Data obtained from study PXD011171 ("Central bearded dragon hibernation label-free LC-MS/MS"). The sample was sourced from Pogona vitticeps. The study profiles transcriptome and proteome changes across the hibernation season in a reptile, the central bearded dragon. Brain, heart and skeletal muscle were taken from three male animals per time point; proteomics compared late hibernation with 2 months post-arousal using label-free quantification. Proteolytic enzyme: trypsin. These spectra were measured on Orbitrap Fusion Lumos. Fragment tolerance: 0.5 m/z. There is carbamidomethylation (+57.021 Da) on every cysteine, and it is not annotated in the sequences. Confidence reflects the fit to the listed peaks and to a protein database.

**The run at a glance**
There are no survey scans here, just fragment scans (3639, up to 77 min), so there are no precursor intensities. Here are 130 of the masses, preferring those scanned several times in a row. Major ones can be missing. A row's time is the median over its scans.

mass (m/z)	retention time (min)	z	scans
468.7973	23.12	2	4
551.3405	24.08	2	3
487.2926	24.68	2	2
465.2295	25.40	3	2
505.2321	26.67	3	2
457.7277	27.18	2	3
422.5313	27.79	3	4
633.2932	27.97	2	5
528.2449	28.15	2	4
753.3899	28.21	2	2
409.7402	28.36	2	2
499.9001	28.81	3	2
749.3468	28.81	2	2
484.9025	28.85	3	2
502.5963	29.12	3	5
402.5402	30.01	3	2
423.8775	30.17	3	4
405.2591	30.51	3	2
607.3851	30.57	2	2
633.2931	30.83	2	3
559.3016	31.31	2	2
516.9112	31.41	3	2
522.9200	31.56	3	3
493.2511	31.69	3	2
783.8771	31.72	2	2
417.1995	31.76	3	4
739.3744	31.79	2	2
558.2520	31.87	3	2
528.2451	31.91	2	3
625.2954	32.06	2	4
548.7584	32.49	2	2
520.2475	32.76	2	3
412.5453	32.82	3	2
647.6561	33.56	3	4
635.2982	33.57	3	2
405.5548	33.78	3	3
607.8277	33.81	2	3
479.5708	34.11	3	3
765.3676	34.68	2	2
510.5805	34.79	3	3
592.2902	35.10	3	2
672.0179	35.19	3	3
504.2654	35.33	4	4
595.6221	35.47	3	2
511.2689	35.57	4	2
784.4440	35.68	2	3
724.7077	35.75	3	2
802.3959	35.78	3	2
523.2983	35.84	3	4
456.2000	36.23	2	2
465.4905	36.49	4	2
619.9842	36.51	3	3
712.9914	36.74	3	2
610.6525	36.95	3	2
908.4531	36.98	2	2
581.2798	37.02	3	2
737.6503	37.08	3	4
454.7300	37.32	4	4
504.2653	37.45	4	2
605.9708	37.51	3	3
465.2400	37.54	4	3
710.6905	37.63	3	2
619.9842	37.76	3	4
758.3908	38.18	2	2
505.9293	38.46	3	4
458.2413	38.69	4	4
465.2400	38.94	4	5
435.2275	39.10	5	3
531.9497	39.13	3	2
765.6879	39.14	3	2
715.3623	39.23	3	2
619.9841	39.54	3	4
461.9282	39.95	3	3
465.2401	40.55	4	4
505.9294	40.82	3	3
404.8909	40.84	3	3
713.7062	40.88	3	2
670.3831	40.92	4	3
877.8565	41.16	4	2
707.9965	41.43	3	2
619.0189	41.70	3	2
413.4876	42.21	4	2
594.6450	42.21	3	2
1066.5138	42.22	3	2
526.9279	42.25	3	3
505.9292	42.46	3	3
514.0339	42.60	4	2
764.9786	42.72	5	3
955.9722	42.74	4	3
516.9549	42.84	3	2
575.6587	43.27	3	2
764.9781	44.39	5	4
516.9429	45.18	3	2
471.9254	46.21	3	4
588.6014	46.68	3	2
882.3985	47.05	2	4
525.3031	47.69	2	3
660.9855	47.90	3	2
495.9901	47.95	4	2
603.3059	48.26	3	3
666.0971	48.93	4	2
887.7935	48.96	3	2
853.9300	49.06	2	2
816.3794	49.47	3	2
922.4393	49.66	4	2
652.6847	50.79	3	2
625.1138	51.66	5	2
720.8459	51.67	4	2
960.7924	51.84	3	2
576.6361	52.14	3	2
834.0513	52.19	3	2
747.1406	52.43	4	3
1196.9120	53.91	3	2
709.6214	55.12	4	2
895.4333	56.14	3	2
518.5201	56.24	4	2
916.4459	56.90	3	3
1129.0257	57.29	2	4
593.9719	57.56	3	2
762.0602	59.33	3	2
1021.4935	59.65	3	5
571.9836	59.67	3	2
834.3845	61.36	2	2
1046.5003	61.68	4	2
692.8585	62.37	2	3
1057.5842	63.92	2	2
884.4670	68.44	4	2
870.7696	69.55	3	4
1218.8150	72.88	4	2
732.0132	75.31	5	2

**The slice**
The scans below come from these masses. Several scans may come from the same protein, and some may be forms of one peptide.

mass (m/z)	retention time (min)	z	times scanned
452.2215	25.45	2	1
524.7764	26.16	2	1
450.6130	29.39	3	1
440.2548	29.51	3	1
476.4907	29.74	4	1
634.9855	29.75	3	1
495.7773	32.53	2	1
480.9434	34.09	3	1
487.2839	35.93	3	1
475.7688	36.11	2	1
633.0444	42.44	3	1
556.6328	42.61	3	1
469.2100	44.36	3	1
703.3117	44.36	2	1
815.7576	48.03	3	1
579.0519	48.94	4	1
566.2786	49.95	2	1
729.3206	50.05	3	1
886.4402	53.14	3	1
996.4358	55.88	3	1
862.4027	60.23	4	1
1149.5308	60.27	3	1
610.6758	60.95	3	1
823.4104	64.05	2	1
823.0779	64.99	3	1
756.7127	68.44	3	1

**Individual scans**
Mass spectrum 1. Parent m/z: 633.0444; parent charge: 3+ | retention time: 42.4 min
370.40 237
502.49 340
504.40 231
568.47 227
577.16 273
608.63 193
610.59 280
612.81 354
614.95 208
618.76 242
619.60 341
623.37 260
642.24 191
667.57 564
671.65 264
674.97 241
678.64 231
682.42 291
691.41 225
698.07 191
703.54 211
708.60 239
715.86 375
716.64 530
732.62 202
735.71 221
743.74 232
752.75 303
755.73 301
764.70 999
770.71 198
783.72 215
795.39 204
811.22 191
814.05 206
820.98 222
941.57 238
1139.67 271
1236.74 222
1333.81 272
Peak assignments: 941.57 [y8] | 1139.67 [y10 +PT] | 1236.74 [y11 +P] | 618.76 [y11++] | 1333.81 [y12 +P] | 667.57 [y12++] | 715.86 [y13++ +P] | 764.70 [y14++ +P] | 820.98 [y15++ +L] | 370.40 [b3 +KQL]
Match: KQLPPPPPTPKEEVVLK
Confidence: high
From: Titin (TTN, A0ABM5EUM0)

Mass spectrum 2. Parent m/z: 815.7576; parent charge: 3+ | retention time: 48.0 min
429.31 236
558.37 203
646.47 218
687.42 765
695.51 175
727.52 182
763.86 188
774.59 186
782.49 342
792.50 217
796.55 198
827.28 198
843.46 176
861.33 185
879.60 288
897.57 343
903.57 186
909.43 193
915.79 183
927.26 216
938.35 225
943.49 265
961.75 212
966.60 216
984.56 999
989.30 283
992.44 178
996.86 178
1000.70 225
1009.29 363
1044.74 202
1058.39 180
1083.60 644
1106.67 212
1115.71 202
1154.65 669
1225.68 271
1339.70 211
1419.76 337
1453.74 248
Peak assignments: 695.51 [y6] | 782.49 [y7 +S] | 897.57 [y8 +D] | 984.56 [y9 +S] | 1083.60 [y10 +V] | 1154.65 [y11 +A] | 1225.68 [y12 +A] | 1339.70 [y13 +N] | 1453.74 [y14 +N] | 727.52 [y14++] | 827.28 [y16++ +SI] | 1009.29 [y19++ +YSL] | 1115.71 [y21++ +NV] | 429.31 [b4] | 792.50 [b7 +YSL] | 879.60 [b8 +S] | 992.44 [b9 +I] | 1106.67 [b10 +N] | 646.47 [b12++ +NA] | 966.60 [y9-H2O]
Match: SKNVYSLSINNAAVSDSGKYTVK
Confidence: high
From: Titin (TTN, A0ABM5EUM0)

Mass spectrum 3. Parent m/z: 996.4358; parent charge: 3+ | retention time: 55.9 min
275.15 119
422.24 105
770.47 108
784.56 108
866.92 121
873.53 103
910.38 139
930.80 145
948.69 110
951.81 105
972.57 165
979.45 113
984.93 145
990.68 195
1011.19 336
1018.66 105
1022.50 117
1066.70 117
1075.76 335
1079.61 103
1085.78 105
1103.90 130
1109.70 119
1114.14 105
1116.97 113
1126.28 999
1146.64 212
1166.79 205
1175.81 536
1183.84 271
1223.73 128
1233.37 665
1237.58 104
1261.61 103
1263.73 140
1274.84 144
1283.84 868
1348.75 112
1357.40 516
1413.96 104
Peak assignments: 770.47 [y5] | 866.92 [y15++] | 930.80 [y16++ +Q] | 1011.19 [y17++ +C] | 1075.76 [y18++ +E] | 1175.81 [y20++ +VT] | 1233.37 [y21++ +D] | 1283.84 [y22++ +T] | 1357.40 [y23++ +F] | 1413.96 [y24++ +N] | 275.15 [b2 +CN] | 422.24 [b3 +F] | 1109.70 [b20++] | 1022.50 [y8-NH3] | 1066.70 [y18-H2O++] | 1116.97 [y19-H2O++] | 1237.58 [b10-H2O] | 1126.28 [y19++ or y9] | 990.68 [prec-H2O+++]
Match: CNFTDVTECQYTATGLSPGDRYEFR
Confidence: fairly high
From: Titin (TTN, A0ABM5EUM0)

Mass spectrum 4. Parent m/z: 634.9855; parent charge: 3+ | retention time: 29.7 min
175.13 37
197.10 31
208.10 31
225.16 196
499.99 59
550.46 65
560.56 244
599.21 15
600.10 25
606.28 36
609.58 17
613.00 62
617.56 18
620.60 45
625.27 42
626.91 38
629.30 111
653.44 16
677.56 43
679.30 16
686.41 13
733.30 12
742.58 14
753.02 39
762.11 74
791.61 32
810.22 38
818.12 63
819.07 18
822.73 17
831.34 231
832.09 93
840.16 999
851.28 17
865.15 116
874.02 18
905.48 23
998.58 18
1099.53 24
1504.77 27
Peak assignments: 175.13 [y1 +R] | 686.41 [y6] | 998.58 [y8 +RR] | 499.99 [y8++] | 613.00 [y10++ +PE] | 677.56 [y11++ +E] | 840.16 [y14++ +PVE] | 560.56 [y14+++] | 606.28 [y15+++ +H] | 225.16 [b2 +SH] | 550.46 [b5 +PVE] | 679.30 [b6 +E] | 905.48 [b8 +PE] | 865.15 [b15++] | 197.10 [a2] | 831.34 [y14-H2O++ or y14-NH3++] | 629.30 [prec-H2O+++]
Match: SHPVEEPERRSPTPER
Confidence: high
From: Titin (TTN, A0ABM5EUM0)

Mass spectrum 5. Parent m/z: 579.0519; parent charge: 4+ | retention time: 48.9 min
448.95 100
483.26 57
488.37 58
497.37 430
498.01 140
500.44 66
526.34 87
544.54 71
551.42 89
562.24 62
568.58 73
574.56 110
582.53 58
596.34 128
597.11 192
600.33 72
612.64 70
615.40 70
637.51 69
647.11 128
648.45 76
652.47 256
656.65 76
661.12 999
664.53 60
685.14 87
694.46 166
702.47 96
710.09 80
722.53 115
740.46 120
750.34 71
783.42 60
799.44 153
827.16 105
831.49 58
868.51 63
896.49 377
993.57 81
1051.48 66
Peak assignments: 551.42 [y4] | 652.47 [y5 +T] | 799.44 [y6 +F] | 896.49 [y7 +P] | 448.95 [y7++] | 993.57 [y8 +P] | 497.37 [y8++] | 740.46 [b8] | 868.51 [b9 +K] | 596.34 [b12++ +PPE] | 661.12 [b13++ +E] | 831.49 [b16++ +PPF] | 722.53 [b8-H2O]
Match: LRPGSGGDKPPEEPPFTYQLK
Confidence: high
From: Titin (TTN, A0ABM5EUM0)

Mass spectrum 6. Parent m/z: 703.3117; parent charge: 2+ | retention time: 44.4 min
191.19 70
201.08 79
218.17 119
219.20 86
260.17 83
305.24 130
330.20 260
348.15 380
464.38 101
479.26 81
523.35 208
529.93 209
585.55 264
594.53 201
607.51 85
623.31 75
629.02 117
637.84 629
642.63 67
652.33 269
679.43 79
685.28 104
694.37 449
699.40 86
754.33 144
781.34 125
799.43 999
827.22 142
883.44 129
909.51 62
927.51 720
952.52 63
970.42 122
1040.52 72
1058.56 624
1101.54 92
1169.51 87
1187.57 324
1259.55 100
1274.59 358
Peak assignments: 218.17 [y2 +AK] | 305.24 [y3 +S] | 523.35 [y5 +SM] | 652.33 [y6 +E] | 799.43 [y7 +F] | 927.51 [y8 +K] | 464.38 [y8++] | 1058.56 [y9 +M] | 529.93 [y9++] | 1187.57 [y10 +E] | 594.53 [y10++] | 1274.59 [y11 +S] | 637.84 [y11++] | 348.15 [b3 +MSE] | 479.26 [b4 +M] | 754.33 [b6 +KF] | 883.44 [b7 +E] | 970.42 [b8 +S] | 1101.54 [b9 +M] | 1259.55 [b11 +SA] | 781.34 [y7-H2O] | 909.51 [y8-H2O] | 1040.52 [y9-H2O] | 1169.51 [y10-H2O] | 629.02 [y11-H2O++] | 201.08 [b2-H2O] | 330.20 [b3-H2O] | 952.52 [b8-H2O] | 191.19 [a2] | 694.37 [prec-H2O++]
Match: MSEMKFESMSAK
Confidence: high
From: Titin (TTN, A0ABM5EUM0)

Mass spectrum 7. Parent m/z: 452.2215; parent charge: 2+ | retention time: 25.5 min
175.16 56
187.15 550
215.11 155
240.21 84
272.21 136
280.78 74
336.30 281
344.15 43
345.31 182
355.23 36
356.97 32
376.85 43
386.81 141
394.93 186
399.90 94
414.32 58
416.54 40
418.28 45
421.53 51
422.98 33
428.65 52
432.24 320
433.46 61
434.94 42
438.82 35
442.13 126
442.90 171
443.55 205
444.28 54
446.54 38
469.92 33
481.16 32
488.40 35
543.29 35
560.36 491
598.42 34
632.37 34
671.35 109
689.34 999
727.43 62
Peak assignments: -
Match: unidentified

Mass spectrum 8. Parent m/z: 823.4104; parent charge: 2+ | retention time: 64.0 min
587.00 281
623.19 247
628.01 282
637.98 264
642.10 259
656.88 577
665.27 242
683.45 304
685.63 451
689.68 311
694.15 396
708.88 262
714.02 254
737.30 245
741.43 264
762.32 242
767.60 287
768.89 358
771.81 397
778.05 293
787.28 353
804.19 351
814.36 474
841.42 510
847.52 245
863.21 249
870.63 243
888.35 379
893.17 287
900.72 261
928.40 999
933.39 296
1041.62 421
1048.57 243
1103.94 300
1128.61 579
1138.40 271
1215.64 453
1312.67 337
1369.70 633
Peak assignments: 623.19 [y5] | 841.42 [y7 +FA] | 928.40 [y8 +S] | 1041.62 [y9 +I] | 1128.61 [y10 +S] | 1215.64 [y11 +S] | 1312.67 [y12 +P] | 656.88 [y12++] | 1369.70 [y13 +G] | 685.63 [y13++] | 814.36 [prec-H2O++]
Match: LYGPSSISFADDFVK
Confidence: high
From: Serpin H1 (SERPINH1, A0ABM5FVX0)

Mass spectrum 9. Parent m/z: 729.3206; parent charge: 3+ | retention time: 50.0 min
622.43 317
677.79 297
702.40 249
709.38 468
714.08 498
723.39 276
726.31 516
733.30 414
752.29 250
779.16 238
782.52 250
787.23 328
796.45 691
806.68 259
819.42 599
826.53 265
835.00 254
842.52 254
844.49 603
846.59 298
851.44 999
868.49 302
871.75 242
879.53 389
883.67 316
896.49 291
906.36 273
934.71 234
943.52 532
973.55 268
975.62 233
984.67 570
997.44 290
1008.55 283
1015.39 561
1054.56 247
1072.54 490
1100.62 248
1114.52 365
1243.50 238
Peak assignments: 709.38 [y7] | 796.45 [y8 +S] | 943.52 [y9 +M(+15.99)] | 1072.54 [y10 +E] | 984.67 [y18++] | 868.49 [b8] | 1015.39 [b9 +F] | 1114.52 [b10 +V] | 1243.50 [b11 +E] | 1054.56 [y10-H2O] | 975.62 [y18-H2O++] | 997.44 [b9-H2O] | 622.43 [y6 or b11++] | 723.39 [prec-H2O+++]
Match: SMSSMKESFVEM(+15.99)SSTSVMGK
Confidence: fairly high
From: Titin (TTN, A0ABM5EUM0)

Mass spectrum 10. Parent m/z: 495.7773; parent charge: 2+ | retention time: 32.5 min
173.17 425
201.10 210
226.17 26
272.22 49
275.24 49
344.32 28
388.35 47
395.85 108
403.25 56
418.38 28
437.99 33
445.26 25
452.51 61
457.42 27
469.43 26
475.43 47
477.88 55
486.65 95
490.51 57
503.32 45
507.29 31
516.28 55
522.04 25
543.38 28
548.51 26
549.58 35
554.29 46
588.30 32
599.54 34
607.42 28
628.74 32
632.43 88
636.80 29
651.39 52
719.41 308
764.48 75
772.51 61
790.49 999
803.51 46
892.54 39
Peak assignments: 275.24 [y2 +KK] | 388.35 [y3 +I] | 503.32 [y4 +D] | 632.43 [y5 +E] | 719.41 [y6 +S] | 790.49 [y7 +A] | 395.85 [y7++] | 201.10 [b2 +SL] | 272.22 [b3 +A] | 772.51 [y7-H2O] | 173.17 [a2] | 486.65 [prec-H2O++]
Match: SLASEDIKK
Confidence: high
From: Titin (TTN, A0ABM5EUM0)

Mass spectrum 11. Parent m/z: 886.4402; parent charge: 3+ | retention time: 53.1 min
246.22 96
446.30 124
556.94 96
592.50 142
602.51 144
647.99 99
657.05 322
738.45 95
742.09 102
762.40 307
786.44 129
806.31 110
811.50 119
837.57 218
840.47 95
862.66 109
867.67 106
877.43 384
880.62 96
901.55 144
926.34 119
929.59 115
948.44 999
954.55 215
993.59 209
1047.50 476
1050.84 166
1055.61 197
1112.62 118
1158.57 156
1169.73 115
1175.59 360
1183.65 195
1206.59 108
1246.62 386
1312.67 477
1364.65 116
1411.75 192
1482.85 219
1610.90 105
Peak assignments: 246.22 [y2 +AR] | 446.30 [y4 +AE] | 602.51 [y6 +GV] | 762.40 [y7 +C] | 877.43 [y8 +D] | 948.44 [y9 +A] | 1047.50 [y10 +V] | 1175.59 [y11 +Q] | 1246.62 [y12 +A] | 993.59 [y20++] | 1169.73 [y23++ +PVR] | 786.44 [b7] | 954.55 [b9 +PA] | 1055.61 [b10 +T] | 1112.62 [b11 +G] | 556.94 [b11++] | 1183.65 [b12 +A] | 592.50 [b12++] | 1312.67 [b13 +E] | 657.05 [b13++] | 1411.75 [b14 +V] | 1482.85 [b15 +A] | 742.09 [b15++] | 1610.90 [b16 +Q] | 806.31 [b16++] | 1206.59 [b24++] | 1158.57 [y11-NH3] | 647.99 [b13-H2O++] | 880.62 [prec-H2O+++]
Match: ATFPVRNPATGAEVAQVADCGVAEAR
Confidence: high
From: Succinate-semialdehyde dehydrogenase (ALDH5A1, A0A6J0SLG5)

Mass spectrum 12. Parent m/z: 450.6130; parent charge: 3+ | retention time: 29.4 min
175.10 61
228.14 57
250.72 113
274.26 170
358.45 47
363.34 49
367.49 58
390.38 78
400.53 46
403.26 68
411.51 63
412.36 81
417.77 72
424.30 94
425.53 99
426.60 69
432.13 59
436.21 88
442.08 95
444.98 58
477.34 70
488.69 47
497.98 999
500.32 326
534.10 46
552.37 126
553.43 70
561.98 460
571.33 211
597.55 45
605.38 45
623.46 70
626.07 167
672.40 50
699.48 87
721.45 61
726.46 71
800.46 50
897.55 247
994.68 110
Peak assignments: 175.10 [y1 +R] | 274.26 [y2 +V] | 403.26 [y3 +E] | 500.32 [y4 +P] | 250.72 [y4++] | 571.33 [y5 +A] | 699.48 [y6 +K] | 800.46 [y7 +T] | 897.55 [y8 +P] | 994.68 [y9 +P] | 497.98 [y9++] | 561.98 [y10++ +K] | 626.07 [y11++ +K] | 228.14 [b2 +VK] | 390.38 [b7++]
Match: VKKPPTKAPEVR
Confidence: high
From: Titin (TTN, A0ABM5EUM0)

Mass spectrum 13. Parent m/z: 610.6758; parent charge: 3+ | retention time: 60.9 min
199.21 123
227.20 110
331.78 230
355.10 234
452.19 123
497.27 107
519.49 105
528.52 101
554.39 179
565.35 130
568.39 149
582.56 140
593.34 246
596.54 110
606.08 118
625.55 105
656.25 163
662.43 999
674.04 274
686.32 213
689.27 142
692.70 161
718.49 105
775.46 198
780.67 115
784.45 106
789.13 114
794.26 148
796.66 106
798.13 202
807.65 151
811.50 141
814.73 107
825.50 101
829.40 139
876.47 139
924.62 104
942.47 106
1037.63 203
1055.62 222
Peak assignments: 452.19 [y3 +YNR] | 565.35 [y4 +L] | 662.43 [y5 +P] | 331.78 [y5++] | 775.46 [y6 +L] | 876.47 [y7 +T] | 625.55 [y10++ +PEF] | 674.04 [y11++ +P] | 227.20 [b2 +LL] | 1055.62 [b9] | 528.52 [b9++] | 1037.63 [b9-H2O] | 519.49 [b9-H2O++] | 199.21 [a2]
Match: LLEKPPEFTLPLYNR
Confidence: high
From: Titin (TTN, A0ABM5EUM0)

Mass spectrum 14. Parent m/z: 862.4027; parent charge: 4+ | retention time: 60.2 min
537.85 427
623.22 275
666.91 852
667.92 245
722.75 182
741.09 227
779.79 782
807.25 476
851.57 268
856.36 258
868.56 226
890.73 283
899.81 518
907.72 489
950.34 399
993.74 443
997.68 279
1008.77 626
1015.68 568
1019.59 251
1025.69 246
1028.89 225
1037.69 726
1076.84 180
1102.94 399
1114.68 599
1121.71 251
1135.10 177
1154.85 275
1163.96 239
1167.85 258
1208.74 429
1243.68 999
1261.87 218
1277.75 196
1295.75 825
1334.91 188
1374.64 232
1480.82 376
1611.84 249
Compared with scan 9, this peptide measures about 1260.64 Da heavier. The peaks in common include that scan's b8, b9, b10 and b11.
Peak assignments: 779.79 [y7] | 907.72 [y8 +Q] | 1008.77 [y9 +T] | 1121.71 [y10 +L] | 1208.74 [y11 +S] | 1295.75 [y12 +S] | 1480.82 [y14 +GK] | 741.09 [y14++] | 1611.84 [y15 +M] | 856.36 [y16++ +V] | 899.81 [y17++ +S] | 950.34 [y18++ +T] | 993.74 [y19++ +S] | 1102.94 [y21++ +MS] | 868.56 [b8] | 1015.68 [b9 +F] | 1114.68 [b10 +V] | 1243.68 [b11 +E] | 1374.64 [b12 +M] | 1076.84 [b20++] | 1163.96 [b22++ +SS] | 1334.91 [b25++ +LTQ] | 1277.75 [y12-H2O] | 851.57 [b8-NH3] | 997.68 [b9-H2O] | 1154.85 [b22-H2O++] | 1261.87 [b24-H2O++]
Match: SMSSMKESFVEMSSTSVMGKSSLTQLESSTSR
Confidence: high
From: Titin (TTN, A0ABM5EUM0)

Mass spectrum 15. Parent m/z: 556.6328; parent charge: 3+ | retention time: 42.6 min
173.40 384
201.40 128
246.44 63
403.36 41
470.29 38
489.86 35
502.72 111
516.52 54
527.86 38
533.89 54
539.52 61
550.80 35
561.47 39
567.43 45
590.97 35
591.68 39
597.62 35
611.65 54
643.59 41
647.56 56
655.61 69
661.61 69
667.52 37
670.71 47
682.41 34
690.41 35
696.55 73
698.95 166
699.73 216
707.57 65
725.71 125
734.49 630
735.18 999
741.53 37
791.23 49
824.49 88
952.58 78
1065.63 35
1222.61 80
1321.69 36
Against scan 10, the neutral mass is about 677.34 Da heavier. Recurring here: that scan's b2. Shifted by that mass, divided by the ion's charge: that scan's y2 to 952.58 (y8 here), y3 to 1065.63 (y9 here), y7++ to 734.49 (y13++ here).
Peak assignments: 246.44 [y2 +VK] | 696.55 [y6] | 824.49 [y7 +K] | 952.58 [y8 +K] | 1065.63 [y9 +I] | 590.97 [y10++ +D] | 655.61 [y11++ +E] | 698.95 [y12++ +S] | 734.49 [y13++ +A] | 791.23 [y14++ +L] | 527.86 [y14+++] | 201.40 [b2 +SL] | 1222.61 [b11] | 647.56 [b12++ +A] | 725.71 [y13-H2O++] | 470.29 [b5-H2O] | 173.40 [a2] | 550.80 [prec-H2O+++]
Match: SLASEDIKKSYAEVK
Confidence: high
From: Titin (TTN, A0ABM5EUM0)

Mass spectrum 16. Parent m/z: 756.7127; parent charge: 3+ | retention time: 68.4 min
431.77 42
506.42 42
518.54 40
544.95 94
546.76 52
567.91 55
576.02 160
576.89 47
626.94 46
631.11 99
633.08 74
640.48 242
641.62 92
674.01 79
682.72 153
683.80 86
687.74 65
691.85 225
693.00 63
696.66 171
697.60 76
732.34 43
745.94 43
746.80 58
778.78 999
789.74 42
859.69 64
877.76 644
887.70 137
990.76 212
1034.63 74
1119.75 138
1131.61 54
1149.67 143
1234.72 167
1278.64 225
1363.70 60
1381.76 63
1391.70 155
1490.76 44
Peak assignments: 778.78 [y6] | 877.76 [y7 +V] | 990.76 [y8 +L] | 1119.75 [y9 +E] | 1234.72 [y10 +D] | 1381.76 [y11 +F] | 691.85 [y11++] | 887.70 [b7] | 1034.63 [b8 +F] | 1149.67 [b9 +D] | 1278.64 [b10 +E] | 1391.70 [b11 +L] | 696.66 [b11++] | 1490.76 [b12 +V] | 745.94 [b12++] | 789.74 [b13++ +S] | 682.72 [y11-H2O++] | 1131.61 [b9-H2O] | 631.11 [b10-H2O++]
Match: SRKEEQEFDELVSFIQQR
Confidence: fairly high
From: Titin (TTN, A0ABM5EUM0)

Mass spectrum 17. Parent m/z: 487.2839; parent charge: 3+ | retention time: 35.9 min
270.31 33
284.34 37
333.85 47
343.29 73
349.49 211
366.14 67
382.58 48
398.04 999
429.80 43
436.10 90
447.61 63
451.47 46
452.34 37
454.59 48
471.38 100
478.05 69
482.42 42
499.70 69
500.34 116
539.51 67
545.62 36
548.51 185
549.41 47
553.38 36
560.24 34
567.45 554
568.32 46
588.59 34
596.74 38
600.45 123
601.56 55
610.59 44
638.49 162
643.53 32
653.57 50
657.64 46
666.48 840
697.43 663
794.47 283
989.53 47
Peak assignments: 343.29 [y3 +PAR] | 471.38 [y4 +K] | 600.45 [y5 +E] | 697.43 [y6 +P] | 349.49 [y6++] | 794.47 [y7 +P] | 398.04 [y7++] | 270.31 [b2 +IR] | 567.45 [b5 +APE] | 284.34 [b5++] | 666.48 [b6 +V] | 333.85 [b6++] | 989.53 [b9 +PPE] | 643.53 [b12++ +KPA] | 638.49 [a6] | 568.32 [b5 iso1] | 601.56 [y5 iso1]
Match: IRAPEVPPEKPAR
Confidence: high
From: Titin (TTN, A0ABM5EUM0)

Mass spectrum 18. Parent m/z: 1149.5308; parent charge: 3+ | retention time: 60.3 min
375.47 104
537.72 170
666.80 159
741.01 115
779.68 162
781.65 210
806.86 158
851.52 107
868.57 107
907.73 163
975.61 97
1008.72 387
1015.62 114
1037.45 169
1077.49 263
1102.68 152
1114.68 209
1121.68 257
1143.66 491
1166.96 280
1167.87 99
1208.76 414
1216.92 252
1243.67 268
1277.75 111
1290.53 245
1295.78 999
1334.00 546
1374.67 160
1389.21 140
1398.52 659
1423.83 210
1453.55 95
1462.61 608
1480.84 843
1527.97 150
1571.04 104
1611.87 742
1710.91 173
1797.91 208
The same neutral mass as scan 14, in a different charge state and at about the same time. Shared peaks include scan 14's y9, y10, y11, y12, y14, y14++, y15 and y21++.
Peak assignments: 779.68 [y7] | 907.73 [y8 +Q] | 1008.72 [y9 +T] | 1121.68 [y10 +L] | 1208.76 [y11 +S] | 1295.78 [y12 +S] | 1423.83 [y13 +K] | 1480.84 [y14 +G] | 741.01 [y14++] | 1611.87 [y15 +M] | 806.86 [y15++] | 1710.91 [y16 +V] | 1797.91 [y17 +S] | 1037.45 [y20++ +SST] | 1102.68 [y21++ +M] | 1166.96 [y22++ +E] | 1216.92 [y23++ +V] | 1290.53 [y24++ +F] | 1334.00 [y25++ +S] | 1398.52 [y26++ +E] | 1462.61 [y27++ +K] | 1527.97 [y28++ +M] | 781.65 [b7] | 868.57 [b8 +S] | 1015.62 [b9 +F] | 1114.68 [b10 +V] | 1243.67 [b11 +E] | 1374.67 [b12 +M] | 1277.75 [y12-H2O] | 1389.21 [y26-H2O++] | 1453.55 [y27-H2O++] | 851.52 [b8-NH3] | 1143.66 [prec-H2O+++]
Match: SMSSMKESFVEMSSTSVMGKSSLTQLESSTSR
Confidence: high
From: Titin (TTN, A0ABM5EUM0)

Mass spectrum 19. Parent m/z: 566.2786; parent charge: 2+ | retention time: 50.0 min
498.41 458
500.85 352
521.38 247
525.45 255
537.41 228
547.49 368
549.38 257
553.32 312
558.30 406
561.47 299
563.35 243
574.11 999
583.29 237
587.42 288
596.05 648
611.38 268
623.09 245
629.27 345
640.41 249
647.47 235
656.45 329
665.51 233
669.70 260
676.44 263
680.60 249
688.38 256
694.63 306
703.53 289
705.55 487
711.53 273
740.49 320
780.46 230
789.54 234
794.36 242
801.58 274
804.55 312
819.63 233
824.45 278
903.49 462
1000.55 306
Peak assignments: 498.41 [y4] | 611.38 [y5 +I] | 740.49 [y6 +E] | 903.49 [y7 +Y] | 1000.55 [y8 +P] | 500.85 [y8++] | 521.38 [b4]
Match: MPYEIPEPR
Confidence: fairly high
From: Titin (TTN, A0ABM5EUM0)

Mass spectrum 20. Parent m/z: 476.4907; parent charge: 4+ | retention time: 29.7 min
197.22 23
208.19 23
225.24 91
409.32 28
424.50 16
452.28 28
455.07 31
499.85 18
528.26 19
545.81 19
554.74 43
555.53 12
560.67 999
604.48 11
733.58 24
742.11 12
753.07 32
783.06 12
Peak assignments: 452.28 [y11+++] | 560.67 [y14+++ +PVE] | 225.24 [b2 +SH] | 197.22 [a2]
Match: SHPVEEPERRSPTPER
Confidence: fairly high
From: Titin (TTN, A0ABM5EUM0)

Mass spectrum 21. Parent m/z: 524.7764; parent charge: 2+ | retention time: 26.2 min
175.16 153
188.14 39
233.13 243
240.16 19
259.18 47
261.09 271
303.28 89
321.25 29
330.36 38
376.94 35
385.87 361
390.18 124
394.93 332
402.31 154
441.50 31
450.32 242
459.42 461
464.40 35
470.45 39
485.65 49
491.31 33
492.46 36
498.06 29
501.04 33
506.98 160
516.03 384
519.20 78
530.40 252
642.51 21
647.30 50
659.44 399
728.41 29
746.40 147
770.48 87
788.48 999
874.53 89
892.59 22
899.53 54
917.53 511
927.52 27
Peak assignments: 175.16 [y1 +R] | 303.28 [y2 +K] | 402.31 [y3 +V] | 530.40 [y4 +K] | 659.44 [y5 +E] | 330.36 [y5++] | 788.48 [y6 +E] | 394.93 [y6++] | 917.53 [y7 +E] | 459.42 [y7++] | 261.09 [b2 +ME] | 390.18 [b3 +E] | 519.20 [b4 +E] | 647.30 [b5 +K] | 746.40 [b6 +V] | 874.53 [b7 +K] | 642.51 [y5-NH3] | 321.25 [y5-H2O++] | 770.48 [y6-H2O] | 385.87 [y6-H2O++] | 899.53 [y7-H2O] | 450.32 [y7-H2O++] | 728.41 [b6-H2O] | 233.13 [a2] | 491.31 [a4] | 516.03 [prec-H2O++]
Match: MEEEKVKR
Confidence: high
From: Titin (TTN, A0ABM5EUM0)

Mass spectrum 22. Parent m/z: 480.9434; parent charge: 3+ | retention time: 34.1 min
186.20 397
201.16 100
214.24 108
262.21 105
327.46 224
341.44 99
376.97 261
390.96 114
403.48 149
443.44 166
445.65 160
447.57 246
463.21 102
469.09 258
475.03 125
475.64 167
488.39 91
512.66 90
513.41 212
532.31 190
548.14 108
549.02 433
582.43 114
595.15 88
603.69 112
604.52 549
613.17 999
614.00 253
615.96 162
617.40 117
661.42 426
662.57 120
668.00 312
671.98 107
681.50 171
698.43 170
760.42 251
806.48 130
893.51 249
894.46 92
Peak assignments: 532.31 [y4] | 661.42 [y5 +E] | 760.42 [y6 +V] | 201.16 [b2 +VT] | 582.43 [b5 +RKP] | 681.50 [b6 +V] | 341.44 [b6++] | 390.96 [b7++ +V] | 475.03 [prec-H2O+++] | 662.57 [y5 iso1]
Match: VTRKPVVEEVER
Confidence: high
From: Titin (TTN, A0ABM5EUM0)

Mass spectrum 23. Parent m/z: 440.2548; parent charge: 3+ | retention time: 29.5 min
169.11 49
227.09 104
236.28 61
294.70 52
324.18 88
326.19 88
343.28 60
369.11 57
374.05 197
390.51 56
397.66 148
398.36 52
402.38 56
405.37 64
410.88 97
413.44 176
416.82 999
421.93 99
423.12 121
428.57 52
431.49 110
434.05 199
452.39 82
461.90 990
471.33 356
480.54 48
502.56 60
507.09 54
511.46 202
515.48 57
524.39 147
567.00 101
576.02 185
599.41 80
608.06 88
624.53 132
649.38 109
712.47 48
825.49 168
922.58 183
Peak assignments: 471.33 [y4] | 236.28 [y4++] | 599.41 [y5 +K] | 825.49 [y7 +PE] | 413.44 [y7++] | 922.58 [y8 +P] | 461.90 [y8++] | 511.46 [y9++ +V] | 576.02 [y10++ +E] | 624.53 [y11++ +P] | 416.82 [y11+++] | 169.11 [b2 +AP] | 502.56 [y9-H2O++] | 567.00 [y10-H2O++]
Match: APEVPPEKPARK
Confidence: high
From: Titin (TTN, A0ABM5EUM0)

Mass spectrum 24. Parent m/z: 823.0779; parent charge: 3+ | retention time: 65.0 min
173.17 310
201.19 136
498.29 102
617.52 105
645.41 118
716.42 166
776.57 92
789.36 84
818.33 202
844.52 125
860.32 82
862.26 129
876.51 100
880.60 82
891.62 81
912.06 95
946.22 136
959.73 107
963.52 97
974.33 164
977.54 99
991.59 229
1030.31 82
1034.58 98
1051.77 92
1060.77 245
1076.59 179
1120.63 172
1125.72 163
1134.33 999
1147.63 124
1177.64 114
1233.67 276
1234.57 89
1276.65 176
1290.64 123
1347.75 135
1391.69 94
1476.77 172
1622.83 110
Peak assignments: 498.29 [y4] | 645.41 [y5 +F] | 716.42 [y6 +A] | 844.52 [y7 +Q] | 991.59 [y8 +F] | 1120.63 [y9 +E] | 1233.67 [y10 +L] | 617.52 [y10++] | 1290.64 [y11 +G] | 1391.69 [y12 +T] | 1060.77 [y18++] | 1134.33 [y19++ +F] | 201.19 [b2 +TV] | 963.52 [b8] | 1076.59 [b9 +I] | 1177.64 [b10 +T] | 1347.75 [b12 +GL] | 1476.77 [b13 +E] | 876.51 [b15++ +FQ] | 912.06 [b16++ +A] | 1051.77 [y18-H2O++] | 173.17 [a2]
Match: TVFSNEREITGLEFQAFSTKY
Confidence: high
From: Acylphosphatase (LOC110089971, A0ABM5F527)

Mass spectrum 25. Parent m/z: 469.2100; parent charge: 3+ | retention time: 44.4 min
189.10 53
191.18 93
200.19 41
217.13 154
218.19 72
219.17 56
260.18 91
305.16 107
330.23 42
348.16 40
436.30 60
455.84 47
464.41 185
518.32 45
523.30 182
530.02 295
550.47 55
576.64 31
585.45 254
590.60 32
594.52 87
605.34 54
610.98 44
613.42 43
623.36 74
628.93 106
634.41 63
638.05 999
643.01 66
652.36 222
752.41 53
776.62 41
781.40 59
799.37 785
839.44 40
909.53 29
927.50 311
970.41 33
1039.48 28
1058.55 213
Same neutral mass as scan 6, in a different charge state and at about the same time. Recurring here: scan 6's y6, y7, y8, y8++, y9, y9++, y10++ and y11++.
Peak assignments: 305.16 [y3 +SAK] | 436.30 [y4 +M] | 523.30 [y5 +S] | 652.36 [y6 +E] | 799.37 [y7 +F] | 927.50 [y8 +K] | 464.41 [y8++] | 1058.55 [y9 +M] | 530.02 [y9++] | 594.52 [y10++ +E] | 638.05 [y11++ +S] | 348.16 [b3 +MSE] | 970.41 [b8] | 200.19 [y2-H2O] | 634.41 [y6-H2O] | 781.40 [y7-H2O] | 909.53 [y8-H2O] | 585.45 [y10-H2O++] | 628.93 [y11-H2O++] | 330.23 [b3-H2O] | 191.18 [a2]
Match: MSEMKFESMSAK
Confidence: high
From: Titin (TTN, A0ABM5EUM0)

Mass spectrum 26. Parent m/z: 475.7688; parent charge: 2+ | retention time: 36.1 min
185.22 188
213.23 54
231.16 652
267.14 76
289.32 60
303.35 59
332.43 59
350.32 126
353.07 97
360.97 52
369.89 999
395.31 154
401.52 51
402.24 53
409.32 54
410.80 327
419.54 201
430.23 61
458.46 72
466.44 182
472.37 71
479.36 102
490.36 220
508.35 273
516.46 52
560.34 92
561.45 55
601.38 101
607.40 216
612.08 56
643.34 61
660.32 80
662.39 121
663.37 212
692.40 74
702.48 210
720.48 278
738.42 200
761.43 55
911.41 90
Peak assignments: 231.16 [y2 +PD] | 472.37 [y4 +KI] | 601.38 [y5 +E] | 738.42 [y6 +H] | 369.89 [y6++] | 419.54 [y7++ +V] | 213.23 [b2 +LV] | 350.32 [b3 +H] | 479.36 [b4 +E] | 607.40 [b5 +K] | 720.48 [b6 +I] | 409.32 [b7++ +P] | 702.48 [b6-H2O] | 185.22 [a2] | 692.40 [a6]
Match: LVHEKIPD
Confidence: high
From: Cytochrome c oxidase subunit 5B, mitochondrial (COX5B, A0ABM5G0W0)

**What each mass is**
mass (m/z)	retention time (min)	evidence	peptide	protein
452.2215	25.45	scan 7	unknown	-
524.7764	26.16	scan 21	MEEEKVKR	TTN
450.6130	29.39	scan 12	VKKPPTKAPEVR	TTN
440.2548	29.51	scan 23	APEVPPEKPARK	TTN
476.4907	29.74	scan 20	SHPVEEPERRSPTPER	TTN
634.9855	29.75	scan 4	SHPVEEPERRSPTPER	TTN
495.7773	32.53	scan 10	SLASEDIKK	TTN
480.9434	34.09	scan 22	VTRKPVVEEVER	TTN
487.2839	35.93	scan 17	IRAPEVPPEKPAR	TTN
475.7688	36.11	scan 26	LVHEKIPD	COX5B
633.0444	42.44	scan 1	KQLPPPPPTPKEEVVLK	TTN
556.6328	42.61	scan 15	SLASEDIKKSYAEVK	TTN
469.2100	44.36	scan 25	MSEMKFESMSAK	TTN
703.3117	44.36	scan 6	MSEMKFESMSAK	TTN
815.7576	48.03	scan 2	SKNVYSLSINNAAVSDSGKYTVK	TTN
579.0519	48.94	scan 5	LRPGSGGDKPPEEPPFTYQLK	TTN
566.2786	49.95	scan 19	MPYEIPEPR	TTN
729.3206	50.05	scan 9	SMSSMKESFVEM(+15.99)SSTSVMGK	TTN
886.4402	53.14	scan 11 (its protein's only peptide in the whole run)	ATFPVRNPATGAEVAQVADCGVAEAR	ALDH5A1 (rests on one peptide)
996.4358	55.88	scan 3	CNFTDVTECQYTATGLSPGDRYEFR	TTN
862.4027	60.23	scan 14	SMSSMKESFVEMSSTSVMGKSSLTQLESSTSR	TTN
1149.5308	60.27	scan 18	SMSSMKESFVEMSSTSVMGKSSLTQLESSTSR	TTN
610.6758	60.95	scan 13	LLEKPPEFTLPLYNR	TTN
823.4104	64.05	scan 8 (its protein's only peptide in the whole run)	LYGPSSISFADDFVK	SERPINH1 (rests on one peptide)
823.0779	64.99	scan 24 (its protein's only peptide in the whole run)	TVFSNEREITGLEFQAFSTKY	Acylphosphatase (A0ABM5F527) (rests on one peptide)
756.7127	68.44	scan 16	SRKEEQEFDELVSFIQQR	TTN

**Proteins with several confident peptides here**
- Scans 1, 2, 3, 4, 5, 6, 9, 10, 12, 13, 14, 15, 16, 17, 18, 19, 20, 21, 22, 23 and 25: 18 peptides of Titin (TTN, A0ABM5EUM0). These scans cover residues 9824-9841, 10301-10312, 10317-10338, 10848-10859, 13008-13024, 13164-13184, 29977-30001, 33760-33774, 34045-34053, 34371-34386, 34930-34944, 35087-35109 and 35171-35214 of its 35318 residues.